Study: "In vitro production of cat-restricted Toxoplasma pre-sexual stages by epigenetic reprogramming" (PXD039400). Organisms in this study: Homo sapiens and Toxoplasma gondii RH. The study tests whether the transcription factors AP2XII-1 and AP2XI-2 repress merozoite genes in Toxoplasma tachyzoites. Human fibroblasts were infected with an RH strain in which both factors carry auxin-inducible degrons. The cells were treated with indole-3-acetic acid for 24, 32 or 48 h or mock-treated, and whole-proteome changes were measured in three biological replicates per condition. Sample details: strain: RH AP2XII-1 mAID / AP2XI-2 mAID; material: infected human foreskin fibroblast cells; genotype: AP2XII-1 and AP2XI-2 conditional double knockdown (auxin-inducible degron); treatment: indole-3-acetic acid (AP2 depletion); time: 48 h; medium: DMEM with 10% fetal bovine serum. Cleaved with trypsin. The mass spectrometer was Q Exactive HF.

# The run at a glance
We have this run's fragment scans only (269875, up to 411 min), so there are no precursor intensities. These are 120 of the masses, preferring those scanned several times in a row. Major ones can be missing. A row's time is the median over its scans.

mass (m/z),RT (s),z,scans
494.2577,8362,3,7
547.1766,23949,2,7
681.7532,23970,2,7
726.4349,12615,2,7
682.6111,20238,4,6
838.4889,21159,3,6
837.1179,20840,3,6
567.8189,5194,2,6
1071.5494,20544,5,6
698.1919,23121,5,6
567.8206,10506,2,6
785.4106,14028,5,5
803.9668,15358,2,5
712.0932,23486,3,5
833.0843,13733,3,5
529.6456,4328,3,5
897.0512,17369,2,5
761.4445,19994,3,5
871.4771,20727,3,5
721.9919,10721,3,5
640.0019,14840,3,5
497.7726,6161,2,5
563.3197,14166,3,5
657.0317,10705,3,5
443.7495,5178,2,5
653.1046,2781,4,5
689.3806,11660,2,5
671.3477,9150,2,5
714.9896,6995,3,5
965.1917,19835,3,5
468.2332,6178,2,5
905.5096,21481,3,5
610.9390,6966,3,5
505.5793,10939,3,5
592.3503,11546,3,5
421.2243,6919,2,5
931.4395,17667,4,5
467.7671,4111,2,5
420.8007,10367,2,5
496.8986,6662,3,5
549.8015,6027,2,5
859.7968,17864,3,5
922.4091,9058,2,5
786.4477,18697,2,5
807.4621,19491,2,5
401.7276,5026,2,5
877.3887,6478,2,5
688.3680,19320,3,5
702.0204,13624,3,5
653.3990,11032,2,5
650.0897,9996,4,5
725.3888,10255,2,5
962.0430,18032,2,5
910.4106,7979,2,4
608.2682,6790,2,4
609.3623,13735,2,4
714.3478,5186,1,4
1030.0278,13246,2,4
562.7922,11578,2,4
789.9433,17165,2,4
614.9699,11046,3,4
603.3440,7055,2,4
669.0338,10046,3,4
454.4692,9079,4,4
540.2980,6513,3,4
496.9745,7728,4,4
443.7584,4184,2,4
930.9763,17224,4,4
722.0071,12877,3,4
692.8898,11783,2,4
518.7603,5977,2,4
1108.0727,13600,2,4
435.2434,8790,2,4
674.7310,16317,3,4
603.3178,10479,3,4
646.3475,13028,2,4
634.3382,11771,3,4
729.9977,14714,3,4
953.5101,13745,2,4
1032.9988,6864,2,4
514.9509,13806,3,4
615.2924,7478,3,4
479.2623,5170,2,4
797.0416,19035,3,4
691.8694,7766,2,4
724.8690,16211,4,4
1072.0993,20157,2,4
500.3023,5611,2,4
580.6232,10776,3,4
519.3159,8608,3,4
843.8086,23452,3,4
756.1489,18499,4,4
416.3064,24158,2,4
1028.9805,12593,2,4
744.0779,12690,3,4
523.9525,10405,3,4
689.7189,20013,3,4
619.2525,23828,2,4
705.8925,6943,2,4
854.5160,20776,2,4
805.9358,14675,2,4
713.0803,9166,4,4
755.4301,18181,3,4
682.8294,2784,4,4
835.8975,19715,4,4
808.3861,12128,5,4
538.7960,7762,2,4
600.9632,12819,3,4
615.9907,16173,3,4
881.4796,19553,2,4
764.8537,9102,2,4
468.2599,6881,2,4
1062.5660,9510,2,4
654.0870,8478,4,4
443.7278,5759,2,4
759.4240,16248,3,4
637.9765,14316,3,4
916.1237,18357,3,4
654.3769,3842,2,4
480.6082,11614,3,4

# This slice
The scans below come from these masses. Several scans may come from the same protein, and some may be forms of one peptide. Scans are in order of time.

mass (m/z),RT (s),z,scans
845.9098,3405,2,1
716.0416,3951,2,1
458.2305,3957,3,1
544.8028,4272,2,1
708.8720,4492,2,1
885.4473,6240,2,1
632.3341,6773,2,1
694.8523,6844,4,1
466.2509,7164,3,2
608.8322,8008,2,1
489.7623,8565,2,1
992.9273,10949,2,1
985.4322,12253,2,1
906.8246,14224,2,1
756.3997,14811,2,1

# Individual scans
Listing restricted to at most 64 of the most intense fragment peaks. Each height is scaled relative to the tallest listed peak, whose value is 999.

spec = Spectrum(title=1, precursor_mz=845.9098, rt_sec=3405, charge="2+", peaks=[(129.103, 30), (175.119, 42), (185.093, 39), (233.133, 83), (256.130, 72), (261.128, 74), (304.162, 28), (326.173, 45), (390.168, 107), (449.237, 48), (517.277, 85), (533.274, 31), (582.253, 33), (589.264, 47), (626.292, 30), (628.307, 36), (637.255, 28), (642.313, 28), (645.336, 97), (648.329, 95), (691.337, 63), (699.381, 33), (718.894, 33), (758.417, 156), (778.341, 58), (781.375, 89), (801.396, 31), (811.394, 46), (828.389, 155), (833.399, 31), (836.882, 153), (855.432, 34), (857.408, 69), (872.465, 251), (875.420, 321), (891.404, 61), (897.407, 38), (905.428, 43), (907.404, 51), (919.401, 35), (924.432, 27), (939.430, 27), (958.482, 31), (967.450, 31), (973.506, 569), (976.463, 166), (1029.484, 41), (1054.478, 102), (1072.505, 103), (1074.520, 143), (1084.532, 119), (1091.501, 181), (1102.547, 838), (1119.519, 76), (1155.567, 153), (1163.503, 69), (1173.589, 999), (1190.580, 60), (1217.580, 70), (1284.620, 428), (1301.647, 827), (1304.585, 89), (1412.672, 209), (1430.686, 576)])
What it could be:
  M(ox)LEQAETNLQNVER [99%]
From: Multi-pass transmembrane protein (BN1205_109125, A0A125YH19, Toxoplasma gondii)
Peak labels: y1 = 175.12; a2 = 233.13; b2 = 261.13; y2 = 304.16; b3-CH4SO = 326.17; b3 = 390.17; y4 = 517.28; b5 = 589.26; y5-NH3 = 628.31; y11-H2O++ = 642.31; y5 = 645.34; y6 = 758.42; y7-NH3 = 855.43; y7 = 872.47; y8 = 973.51; y9-H2O = 1084.53; y9 = 1102.55; y10-H2O = 1155.57; y10 = 1173.59; y11-NH3 = 1284.62; y11 = 1301.65; y12-H2O = 1412.67; y12 = 1430.69

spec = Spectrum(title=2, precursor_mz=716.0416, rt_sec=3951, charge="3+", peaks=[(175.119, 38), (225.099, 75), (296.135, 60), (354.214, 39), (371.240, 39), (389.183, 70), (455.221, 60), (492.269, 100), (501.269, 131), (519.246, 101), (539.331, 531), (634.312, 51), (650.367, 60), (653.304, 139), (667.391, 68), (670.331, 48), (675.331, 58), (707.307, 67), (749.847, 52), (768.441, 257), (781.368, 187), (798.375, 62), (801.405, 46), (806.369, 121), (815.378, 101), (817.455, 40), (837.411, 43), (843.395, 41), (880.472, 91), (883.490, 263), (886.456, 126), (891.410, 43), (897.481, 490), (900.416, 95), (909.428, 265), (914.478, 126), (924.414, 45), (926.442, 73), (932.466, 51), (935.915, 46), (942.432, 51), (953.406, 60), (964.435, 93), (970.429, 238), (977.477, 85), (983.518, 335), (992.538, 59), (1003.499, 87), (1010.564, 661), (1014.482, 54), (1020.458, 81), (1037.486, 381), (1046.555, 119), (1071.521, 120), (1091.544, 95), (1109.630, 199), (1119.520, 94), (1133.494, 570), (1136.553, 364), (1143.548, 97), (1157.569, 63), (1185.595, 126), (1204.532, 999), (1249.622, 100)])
What it could be:
  IHLEC(cam)QQQVIETQPAPVR [99%]
From: Multi-pass transmembrane protein (BN1205_109125, A0A125YH19, Toxoplasma gondii)
Peak labels: y1 = 175.12; y3-NH3 = 354.21; y3 = 371.24; b7++ = 455.22; b8++ = 519.25; y5 = 539.33; y6-NH3 = 650.37; b5 = 653.30; y6 = 667.39; y7 = 768.44; b6 = 781.37; b7-H2O = 891.41; y8 = 897.48; b7 = 909.43; y9 = 1010.56; b8-NH3 = 1020.46; b8 = 1037.49; y10 = 1109.63; b9-NH3 = 1119.52; b9 = 1136.55

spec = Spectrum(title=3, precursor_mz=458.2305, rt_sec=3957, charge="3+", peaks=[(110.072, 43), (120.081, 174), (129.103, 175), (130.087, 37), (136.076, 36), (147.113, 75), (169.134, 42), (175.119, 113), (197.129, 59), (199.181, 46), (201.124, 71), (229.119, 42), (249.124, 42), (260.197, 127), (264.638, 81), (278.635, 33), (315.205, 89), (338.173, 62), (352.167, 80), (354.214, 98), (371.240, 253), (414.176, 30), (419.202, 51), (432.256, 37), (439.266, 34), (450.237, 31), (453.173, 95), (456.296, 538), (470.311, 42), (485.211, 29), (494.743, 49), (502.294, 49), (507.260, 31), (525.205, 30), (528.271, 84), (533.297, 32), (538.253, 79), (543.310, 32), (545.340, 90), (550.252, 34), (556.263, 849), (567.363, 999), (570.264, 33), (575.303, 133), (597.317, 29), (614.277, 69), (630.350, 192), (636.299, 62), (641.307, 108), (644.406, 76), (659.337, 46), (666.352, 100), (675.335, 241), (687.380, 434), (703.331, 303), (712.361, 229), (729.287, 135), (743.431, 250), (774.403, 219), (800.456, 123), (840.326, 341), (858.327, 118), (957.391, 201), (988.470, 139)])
What it could be:
  GVVEFEHAEDLK [90%]
From: RNA recognition motif-containing protein (BN1205_038680, A0A0F7URW8, Toxoplasma gondii)
Peak labels: immonium H = 110.07; immonium F = 120.08; a2 = 129.10; y1-NH3 = 130.09; y1 = 147.11; y2 = 260.20; y8++ = 494.74; y9-H2O++ = 550.25; y5 = 575.30; y6 = 712.36; y8 = 988.47

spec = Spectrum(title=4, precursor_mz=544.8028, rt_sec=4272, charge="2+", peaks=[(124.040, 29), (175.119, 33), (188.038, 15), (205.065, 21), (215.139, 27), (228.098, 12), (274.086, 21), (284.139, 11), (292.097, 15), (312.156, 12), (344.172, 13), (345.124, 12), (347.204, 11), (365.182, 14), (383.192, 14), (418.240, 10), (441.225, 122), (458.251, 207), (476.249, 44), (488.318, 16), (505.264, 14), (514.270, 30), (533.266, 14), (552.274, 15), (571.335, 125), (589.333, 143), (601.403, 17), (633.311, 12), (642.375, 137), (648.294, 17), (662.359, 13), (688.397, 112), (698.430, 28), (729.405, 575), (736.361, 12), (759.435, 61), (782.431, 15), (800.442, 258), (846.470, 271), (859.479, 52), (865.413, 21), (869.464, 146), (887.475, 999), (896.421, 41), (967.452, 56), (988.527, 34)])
What it could be:
  ELSAVLETAR [99%]
From: Multi-pass transmembrane protein (BN1205_109125, A0A125YH19, Toxoplasma gondii)
Peak labels: y1 = 175.12; a2 = 215.14; b3-H2O = 312.16; y3 = 347.20; b4-H2O = 383.19; y4 = 476.25; y5 = 589.33; y6 = 688.40; y7 = 759.44; y8 = 846.47
Probable co-eluting peptide: ITPSYVAFTDDDRK [z=3] - y3 = 418.24; y4 = 533.27; y5 = 648.29; y8 = 967.45

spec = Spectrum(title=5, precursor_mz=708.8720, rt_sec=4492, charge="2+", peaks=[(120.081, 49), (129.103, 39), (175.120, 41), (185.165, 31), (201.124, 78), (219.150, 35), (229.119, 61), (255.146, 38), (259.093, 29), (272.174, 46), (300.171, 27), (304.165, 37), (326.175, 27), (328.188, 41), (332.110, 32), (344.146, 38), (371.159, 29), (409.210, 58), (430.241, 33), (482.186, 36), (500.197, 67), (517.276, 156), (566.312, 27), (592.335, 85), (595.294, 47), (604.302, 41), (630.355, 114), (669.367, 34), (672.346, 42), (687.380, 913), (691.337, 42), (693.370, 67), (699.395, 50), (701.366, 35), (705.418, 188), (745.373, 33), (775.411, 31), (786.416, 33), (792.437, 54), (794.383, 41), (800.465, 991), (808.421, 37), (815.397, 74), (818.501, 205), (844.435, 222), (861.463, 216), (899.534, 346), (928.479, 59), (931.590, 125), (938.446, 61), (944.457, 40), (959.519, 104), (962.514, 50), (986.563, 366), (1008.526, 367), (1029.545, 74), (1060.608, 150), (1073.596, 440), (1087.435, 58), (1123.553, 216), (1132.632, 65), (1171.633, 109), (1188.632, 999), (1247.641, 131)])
What it could be:
  VEDSSVLGLSSAPR [99%]
From: Multi-pass transmembrane protein (BN1205_109125, A0A125YH19, Toxoplasma gondii)
Peak labels: y1 = 175.12; a2 = 201.12; b2 = 229.12; y2-NH3 = 255.15; y2 = 272.17; int. EDS = 332.11; b3 = 344.15; y4 = 430.24; b5-H2O = 500.20; y5 = 517.28; y6 = 630.36; y7-H2O = 669.37; y7 = 687.38; y8 = 800.47; y9 = 899.53; y10 = 986.56; y11 = 1073.60; y12 = 1188.63

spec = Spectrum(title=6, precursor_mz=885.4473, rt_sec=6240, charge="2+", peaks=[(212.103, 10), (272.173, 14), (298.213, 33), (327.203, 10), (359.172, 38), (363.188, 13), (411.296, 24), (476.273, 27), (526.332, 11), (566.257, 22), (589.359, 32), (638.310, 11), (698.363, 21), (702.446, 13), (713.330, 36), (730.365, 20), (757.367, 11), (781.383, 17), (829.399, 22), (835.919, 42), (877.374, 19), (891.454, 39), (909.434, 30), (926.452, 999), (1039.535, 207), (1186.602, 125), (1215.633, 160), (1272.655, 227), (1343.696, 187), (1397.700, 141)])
What it could be:
  LGSNPNFIPMGGASGPPR picked at isotope +1 [90%]
From: RNA recognition motif-containing protein (BN1205_038680, A0A0F7URW8, Toxoplasma gondii)
Peak labels: int. NP = 212.10; y2 = 272.17; int. PNF = 359.17; b6-NH3 = 566.26; y8 = 698.36; b7-NH3 = 713.33; y9 = 829.40; y10-NH3 = 909.43; y10 = 926.45; y11 = 1039.54; y12 = 1186.60; y14 = 1397.70

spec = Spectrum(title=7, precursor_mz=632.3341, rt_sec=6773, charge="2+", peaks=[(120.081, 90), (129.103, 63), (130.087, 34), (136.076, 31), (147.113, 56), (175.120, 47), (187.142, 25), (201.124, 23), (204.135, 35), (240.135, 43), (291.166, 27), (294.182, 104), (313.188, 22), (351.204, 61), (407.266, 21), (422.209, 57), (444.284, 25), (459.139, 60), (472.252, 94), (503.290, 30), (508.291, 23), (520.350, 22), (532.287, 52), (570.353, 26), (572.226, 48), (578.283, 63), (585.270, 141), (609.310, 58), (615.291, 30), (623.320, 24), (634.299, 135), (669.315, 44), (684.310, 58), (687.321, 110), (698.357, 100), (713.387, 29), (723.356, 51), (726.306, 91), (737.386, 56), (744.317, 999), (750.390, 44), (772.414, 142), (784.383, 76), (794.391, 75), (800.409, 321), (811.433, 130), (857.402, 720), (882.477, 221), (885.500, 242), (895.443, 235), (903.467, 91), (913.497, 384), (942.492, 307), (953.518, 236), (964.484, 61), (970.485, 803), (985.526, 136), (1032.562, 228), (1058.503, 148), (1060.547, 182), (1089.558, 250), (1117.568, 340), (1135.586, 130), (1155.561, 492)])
What it could be:
  ERDVEDILFK [90%]
From: RNA recognition motif-containing protein (BN1205_038680, A0A0F7URW8, Toxoplasma gondii)
Peak labels: immonium F = 120.08; y1-H2O = 129.10; y1-NH3 = 130.09; y1 = 147.11; y2 = 294.18; y3 = 407.27; y4 = 520.35; b6-H2O = 726.31; b6 = 744.32; b7 = 857.40; a8 = 942.49; b8 = 970.49

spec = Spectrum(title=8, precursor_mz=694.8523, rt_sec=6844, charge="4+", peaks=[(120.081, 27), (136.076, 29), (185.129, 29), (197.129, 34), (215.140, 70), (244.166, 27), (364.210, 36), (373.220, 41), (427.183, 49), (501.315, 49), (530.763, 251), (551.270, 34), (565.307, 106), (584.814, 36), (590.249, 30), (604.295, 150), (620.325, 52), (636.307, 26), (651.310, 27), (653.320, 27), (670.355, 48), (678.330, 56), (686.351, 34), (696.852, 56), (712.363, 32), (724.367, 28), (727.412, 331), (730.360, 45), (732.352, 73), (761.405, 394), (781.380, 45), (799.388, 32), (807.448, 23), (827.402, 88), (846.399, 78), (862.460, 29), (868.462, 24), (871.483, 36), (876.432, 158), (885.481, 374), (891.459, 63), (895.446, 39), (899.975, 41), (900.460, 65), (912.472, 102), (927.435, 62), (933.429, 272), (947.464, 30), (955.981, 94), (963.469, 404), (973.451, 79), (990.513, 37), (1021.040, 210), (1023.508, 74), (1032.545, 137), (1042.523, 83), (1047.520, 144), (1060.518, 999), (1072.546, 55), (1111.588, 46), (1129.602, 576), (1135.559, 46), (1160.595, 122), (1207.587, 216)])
What it could be:
  EISDYQLEADKLNQPFGTPEKPTR [90%]
From: Multi-pass transmembrane protein (BN1205_109125, A0A125YH19, Toxoplasma gondii)
Peak labels: immonium F = 120.08; immonium Y = 136.08; a2 = 215.14; y6++ = 364.21; y3 = 373.22; b4-H2O = 427.18; y4 = 501.32; y10++ = 565.31; b5-H2O = 590.25; y11-H2O++ = 620.33; y12++ = 686.35; y6 = 727.41; y8 = 885.48; y16-NH3++ = 891.46; y16++ = 899.98; y17-NH3++ = 955.98; y18++ = 1021.04; y9 = 1032.55; y10-H2O = 1111.59; y10 = 1129.60

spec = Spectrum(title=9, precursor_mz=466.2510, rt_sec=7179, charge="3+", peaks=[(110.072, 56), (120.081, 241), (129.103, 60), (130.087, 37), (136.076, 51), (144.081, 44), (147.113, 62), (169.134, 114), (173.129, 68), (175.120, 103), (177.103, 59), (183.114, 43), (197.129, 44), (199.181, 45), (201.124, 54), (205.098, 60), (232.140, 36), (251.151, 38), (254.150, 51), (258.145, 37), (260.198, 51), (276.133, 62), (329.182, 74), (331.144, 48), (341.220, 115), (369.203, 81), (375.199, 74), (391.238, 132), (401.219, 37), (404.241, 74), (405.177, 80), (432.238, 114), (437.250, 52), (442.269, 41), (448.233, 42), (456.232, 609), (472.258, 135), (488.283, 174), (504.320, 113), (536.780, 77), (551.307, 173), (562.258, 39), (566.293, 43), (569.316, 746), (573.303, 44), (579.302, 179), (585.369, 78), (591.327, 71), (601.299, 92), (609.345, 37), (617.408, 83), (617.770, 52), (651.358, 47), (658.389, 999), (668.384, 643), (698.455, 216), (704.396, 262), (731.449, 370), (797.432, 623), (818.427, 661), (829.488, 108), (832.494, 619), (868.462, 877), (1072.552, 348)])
What it could be:
  AGPVGFAEVLSHGR [99%]
From: RNA recognition motif-containing protein (BN1205_038680, A0A0F7URW8, Toxoplasma gondii)
Peak labels: immonium H = 110.07; immonium F = 120.08; int. PV-CO = 169.13; int. LS-CO = 173.13; y1 = 175.12; int. GF-CO = 177.10; int. LS-H2O = 183.11; int. PV = 197.13; int. LS = 201.12; int. GF = 205.10; y2 = 232.14; int. GPV = 254.15; int. GFA = 276.13; y3 = 369.20; int. PVGF = 401.22; int. GFAE = 405.18; int. VLSH = 437.25; y4 = 456.23; int. PVGFA = 472.26; y10++ = 536.78; y5-H2O = 551.31; y5 = 569.32; int. PVGFAE = 601.30; y6-NH3 = 651.36; y6 = 668.38; y7 = 797.43; y8 = 868.46; y10 = 1072.55

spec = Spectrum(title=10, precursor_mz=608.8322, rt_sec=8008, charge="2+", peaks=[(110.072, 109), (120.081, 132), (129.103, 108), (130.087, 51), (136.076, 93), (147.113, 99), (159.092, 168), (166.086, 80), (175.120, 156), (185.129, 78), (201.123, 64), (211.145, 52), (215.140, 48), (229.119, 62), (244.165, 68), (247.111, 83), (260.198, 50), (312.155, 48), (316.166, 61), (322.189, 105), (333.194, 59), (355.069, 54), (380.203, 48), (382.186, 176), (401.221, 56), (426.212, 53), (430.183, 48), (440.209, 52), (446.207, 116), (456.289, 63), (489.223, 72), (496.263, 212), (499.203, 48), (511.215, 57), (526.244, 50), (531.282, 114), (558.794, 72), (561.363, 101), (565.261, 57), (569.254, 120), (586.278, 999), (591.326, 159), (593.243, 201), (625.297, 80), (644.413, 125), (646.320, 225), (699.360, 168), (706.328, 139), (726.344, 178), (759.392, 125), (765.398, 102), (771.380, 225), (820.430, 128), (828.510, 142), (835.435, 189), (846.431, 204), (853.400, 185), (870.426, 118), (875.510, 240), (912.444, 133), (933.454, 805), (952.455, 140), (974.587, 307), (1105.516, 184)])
What it could be:
  ALVSFLPPGC(cam)R [99%]
From: RNA recognition motif-containing protein (BN1205_038680, A0A0F7URW8, Toxoplasma gondii)
Peak labels: immonium F = 120.08; y1 = 175.12; b2 = 185.13; y4 = 489.22; y5-NH3 = 569.25; y5 = 586.28; y6 = 699.36; y7 = 846.43; y8 = 933.45

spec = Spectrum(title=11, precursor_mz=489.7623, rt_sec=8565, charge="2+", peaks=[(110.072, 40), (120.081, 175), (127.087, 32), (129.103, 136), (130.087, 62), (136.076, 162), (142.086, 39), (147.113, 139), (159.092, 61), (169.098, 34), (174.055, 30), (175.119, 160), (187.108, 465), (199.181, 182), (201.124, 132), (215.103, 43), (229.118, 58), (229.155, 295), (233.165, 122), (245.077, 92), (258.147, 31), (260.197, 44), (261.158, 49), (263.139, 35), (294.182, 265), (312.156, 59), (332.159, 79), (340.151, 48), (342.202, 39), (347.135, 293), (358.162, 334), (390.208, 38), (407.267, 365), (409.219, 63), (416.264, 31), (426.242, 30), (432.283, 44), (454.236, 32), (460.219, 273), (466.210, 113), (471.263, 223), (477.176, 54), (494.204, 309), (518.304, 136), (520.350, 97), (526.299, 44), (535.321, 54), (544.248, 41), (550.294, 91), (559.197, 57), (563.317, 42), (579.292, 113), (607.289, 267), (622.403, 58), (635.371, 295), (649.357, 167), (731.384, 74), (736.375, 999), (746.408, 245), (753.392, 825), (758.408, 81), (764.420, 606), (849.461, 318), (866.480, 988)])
Compared with scan 7, the neutral mass is about 285.14 Da lighter. Recurring here: scan 7's y1, y2, y3 and y4.
What it could be:
  DVEDILFK [99%]
From: RNA recognition motif-containing protein (BN1205_038680, A0A0F7URW8, Toxoplasma gondii)
Peak labels: immonium F = 120.08; y1-H2O = 129.10; y1-NH3 = 130.09; y1 = 147.11; a2 = 187.11; b2 = 215.10; y2 = 294.18; int. EDI-H2O = 340.15; int. DIL = 342.20; int. EDI = 358.16; y3 = 407.27; y4 = 520.35; y5 = 635.37; y6-H2O = 746.41; y6 = 764.42

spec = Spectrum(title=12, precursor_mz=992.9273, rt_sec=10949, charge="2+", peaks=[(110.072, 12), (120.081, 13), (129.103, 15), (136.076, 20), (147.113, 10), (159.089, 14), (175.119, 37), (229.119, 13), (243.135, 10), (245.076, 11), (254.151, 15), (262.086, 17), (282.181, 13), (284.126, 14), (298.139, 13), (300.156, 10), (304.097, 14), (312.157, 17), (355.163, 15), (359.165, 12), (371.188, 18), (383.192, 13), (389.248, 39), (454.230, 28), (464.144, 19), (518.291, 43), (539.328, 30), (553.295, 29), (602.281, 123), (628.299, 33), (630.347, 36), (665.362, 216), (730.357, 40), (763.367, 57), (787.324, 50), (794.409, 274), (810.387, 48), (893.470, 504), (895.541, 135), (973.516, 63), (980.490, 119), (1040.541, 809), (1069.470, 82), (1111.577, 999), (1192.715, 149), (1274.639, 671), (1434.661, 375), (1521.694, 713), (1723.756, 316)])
What it could be:
  GGM(ox)SDSC(cam)YAFVEFETIR [99%]
From: RNA recognition motif-containing protein (BN1205_038680, A0A0F7URW8, Toxoplasma gondii)
Peak labels: immonium F = 120.08; immonium Y = 136.08; y1 = 175.12; int. VE = 229.12; b3 = 262.09; y3 = 389.25; b5 = 464.14; y4 = 518.29; y5 = 665.36; y6 = 794.41; y7 = 893.47; y8 = 1040.54; y9 = 1111.58; y10 = 1274.64; y11 = 1434.66; y12 = 1521.69; y14 = 1723.76

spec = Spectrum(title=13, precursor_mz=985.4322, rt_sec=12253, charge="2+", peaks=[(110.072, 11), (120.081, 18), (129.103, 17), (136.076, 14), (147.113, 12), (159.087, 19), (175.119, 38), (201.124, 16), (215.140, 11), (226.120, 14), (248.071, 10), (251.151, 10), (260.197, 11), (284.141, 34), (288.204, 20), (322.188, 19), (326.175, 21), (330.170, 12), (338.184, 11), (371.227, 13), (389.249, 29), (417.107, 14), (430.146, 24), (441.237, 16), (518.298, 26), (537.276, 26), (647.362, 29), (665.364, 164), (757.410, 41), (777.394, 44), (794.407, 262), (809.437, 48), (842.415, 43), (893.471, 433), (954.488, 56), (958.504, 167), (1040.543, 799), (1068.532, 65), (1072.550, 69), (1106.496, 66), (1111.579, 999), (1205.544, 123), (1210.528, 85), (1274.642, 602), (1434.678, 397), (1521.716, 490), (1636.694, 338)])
What it could be:
  GGMSDSC(cam)YAFVEFETIR picked at isotope +1 [99%]
From: RNA recognition motif-containing protein (BN1205_038680, A0A0F7URW8, Toxoplasma gondii)
Peak labels: immonium F = 120.08; immonium Y = 136.08; y1 = 175.12; int. TI = 215.14; int. SC(cam) = 248.07; y2 = 288.20; y3 = 389.25; b5-H2O = 430.15; y4 = 518.30; y5-H2O = 647.36; y5 = 665.36; y6 = 794.41; y7 = 893.47; y8 = 1040.54; y9 = 1111.58; y10 = 1274.64; y11 = 1434.68; y12 = 1521.72

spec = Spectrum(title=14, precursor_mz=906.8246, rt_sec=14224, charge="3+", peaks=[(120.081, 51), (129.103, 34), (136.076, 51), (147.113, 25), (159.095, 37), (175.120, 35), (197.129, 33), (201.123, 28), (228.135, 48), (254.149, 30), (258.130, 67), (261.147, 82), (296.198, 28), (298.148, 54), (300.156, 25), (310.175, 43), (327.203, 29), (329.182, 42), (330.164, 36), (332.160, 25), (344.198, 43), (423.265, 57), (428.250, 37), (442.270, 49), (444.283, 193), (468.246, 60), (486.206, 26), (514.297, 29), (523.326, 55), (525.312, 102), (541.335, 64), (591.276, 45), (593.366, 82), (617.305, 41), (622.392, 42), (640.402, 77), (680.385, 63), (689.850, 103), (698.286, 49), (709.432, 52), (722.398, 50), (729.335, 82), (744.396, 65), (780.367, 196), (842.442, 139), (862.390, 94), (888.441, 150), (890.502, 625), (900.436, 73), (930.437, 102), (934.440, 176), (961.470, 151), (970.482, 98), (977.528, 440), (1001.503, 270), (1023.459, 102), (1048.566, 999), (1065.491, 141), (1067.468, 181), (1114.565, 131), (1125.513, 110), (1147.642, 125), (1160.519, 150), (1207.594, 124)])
What it could be:
  LTVQVVSVQNLDDASVASPAEGLLYK picked at isotope +2 [85%]
  other [15%]
From: Multi-pass transmembrane protein (BN1205_109125, A0A125YH19, Toxoplasma gondii)
Peak labels: y1-H2O = 129.10; immonium Y = 136.08; y1 = 147.11; b2-H2O = 197.13; int. TV = 201.12; int. VQ = 228.14; b3-H2O = 296.20; int. EGL = 300.16; y2 = 310.18; int. VQV = 327.20; int. TVQ = 329.18; y3 = 423.27; int. TVQV = 428.25; b4 = 442.27; int. PAEGL = 468.25; b5-H2O = 523.33; b5 = 541.34; y5 = 593.37; b6-H2O = 622.39; b6 = 640.40; b7-H2O = 709.43; y6 = 722.40; y8 = 890.50; y9 = 977.53; y10 = 1048.57; y11 = 1147.64

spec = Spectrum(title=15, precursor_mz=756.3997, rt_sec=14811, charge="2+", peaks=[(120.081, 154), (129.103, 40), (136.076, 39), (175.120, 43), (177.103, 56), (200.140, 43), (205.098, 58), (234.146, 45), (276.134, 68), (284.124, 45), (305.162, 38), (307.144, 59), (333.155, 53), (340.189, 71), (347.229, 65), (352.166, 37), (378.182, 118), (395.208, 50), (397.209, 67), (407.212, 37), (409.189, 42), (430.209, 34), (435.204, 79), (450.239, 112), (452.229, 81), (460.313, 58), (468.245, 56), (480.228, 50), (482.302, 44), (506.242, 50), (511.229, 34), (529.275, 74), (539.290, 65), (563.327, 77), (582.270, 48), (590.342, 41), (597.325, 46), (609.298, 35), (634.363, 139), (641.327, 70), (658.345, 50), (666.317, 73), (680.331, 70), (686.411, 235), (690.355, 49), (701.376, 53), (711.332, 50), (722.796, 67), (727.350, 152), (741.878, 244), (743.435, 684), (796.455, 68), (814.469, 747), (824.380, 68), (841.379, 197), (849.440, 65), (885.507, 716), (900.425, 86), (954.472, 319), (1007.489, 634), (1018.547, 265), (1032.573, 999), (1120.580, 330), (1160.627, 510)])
What it could be:
  GFFGAFAAGPELLSK [99%]
From: Multi-pass transmembrane protein (BN1205_109125, A0A125YH19, Toxoplasma gondii)
Peak labels: immonium F = 120.08; y1-H2O = 129.10; a2 = 177.10; b2 = 205.10; y2 = 234.15; int. FGA = 276.13; int. GPE = 284.12; int. PEL = 340.19; y3 = 347.23; b3 = 352.17; int. GPEL = 397.21; b4 = 409.19; a5 = 452.23; y4 = 460.31; b5 = 480.23; b7-H2O = 680.33; y6 = 686.41; y7 = 743.44; y8-H2O = 796.46; y8 = 814.47; y9 = 885.51; y10 = 1032.57; y12 = 1160.63
Probable co-eluting peptide: HIAQLAGNSDLILPVPAFNVINGGSHAGNK [z=4] - y8 = 727.35; y10 = 954.47; b10 = 1007.49; b11 = 1120.58

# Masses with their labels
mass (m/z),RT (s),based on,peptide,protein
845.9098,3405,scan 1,M(ox)LEQAETNLQNVER,Multi-pass transmembrane protein (A0A125YH19)
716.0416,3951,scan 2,IHLEC(cam)QQQVIETQPAPVR,Multi-pass transmembrane protein (A0A125YH19)
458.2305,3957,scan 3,GVVEFEHAEDLK,RNA recognition motif-containing protein (A0A0F7URW8)
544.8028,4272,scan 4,ELSAVLETAR,Multi-pass transmembrane protein (A0A125YH19)
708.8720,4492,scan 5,VEDSSVLGLSSAPR,Multi-pass transmembrane protein (A0A125YH19)
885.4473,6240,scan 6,LGSNPNFIPMGGASGPPR picked at isotope +1,RNA recognition motif-containing protein (A0A0F7URW8)
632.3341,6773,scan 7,ERDVEDILFK,RNA recognition motif-containing protein (A0A0F7URW8)
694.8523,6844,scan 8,EISDYQLEADKLNQPFGTPEKPTR,Multi-pass transmembrane protein (A0A125YH19)
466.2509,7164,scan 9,AGPVGFAEVLSHGR,RNA recognition motif-containing protein (A0A0F7URW8)
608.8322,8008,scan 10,ALVSFLPPGC(cam)R,RNA recognition motif-containing protein (A0A0F7URW8)
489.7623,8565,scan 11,DVEDILFK,RNA recognition motif-containing protein (A0A0F7URW8)
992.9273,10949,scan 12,GGM(ox)SDSC(cam)YAFVEFETIR,RNA recognition motif-containing protein (A0A0F7URW8)
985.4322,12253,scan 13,GGMSDSC(cam)YAFVEFETIR picked at isotope +1,RNA recognition motif-containing protein (A0A0F7URW8)
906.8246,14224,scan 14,LTVQVVSVQNLDDASVASPAEGLLYK picked at isotope +2,Multi-pass transmembrane protein (A0A125YH19)
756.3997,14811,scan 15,GFFGAFAAGPELLSK,Multi-pass transmembrane protein (A0A125YH19)

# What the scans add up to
- Scans 1, 2, 4, 5, 8, 14 and 15: 7 peptides of Multi-pass transmembrane protein (BN1205_109125, A0A125YH19, Toxoplasma gondii). These scans cover residues 111-120, 129-142, 154-197, 295-333 and 481-494 of its 508 residues.
- Scans 3, 6, 7, 9, 10, 11, 12 and 13: 7 peptides of RNA recognition motif-containing protein (BN1205_038680, A0A0F7URW8, Toxoplasma gondii). These scans cover residues 227-236, 250-266, 297-314, 320-330 and 341-366 of its 1420 residues.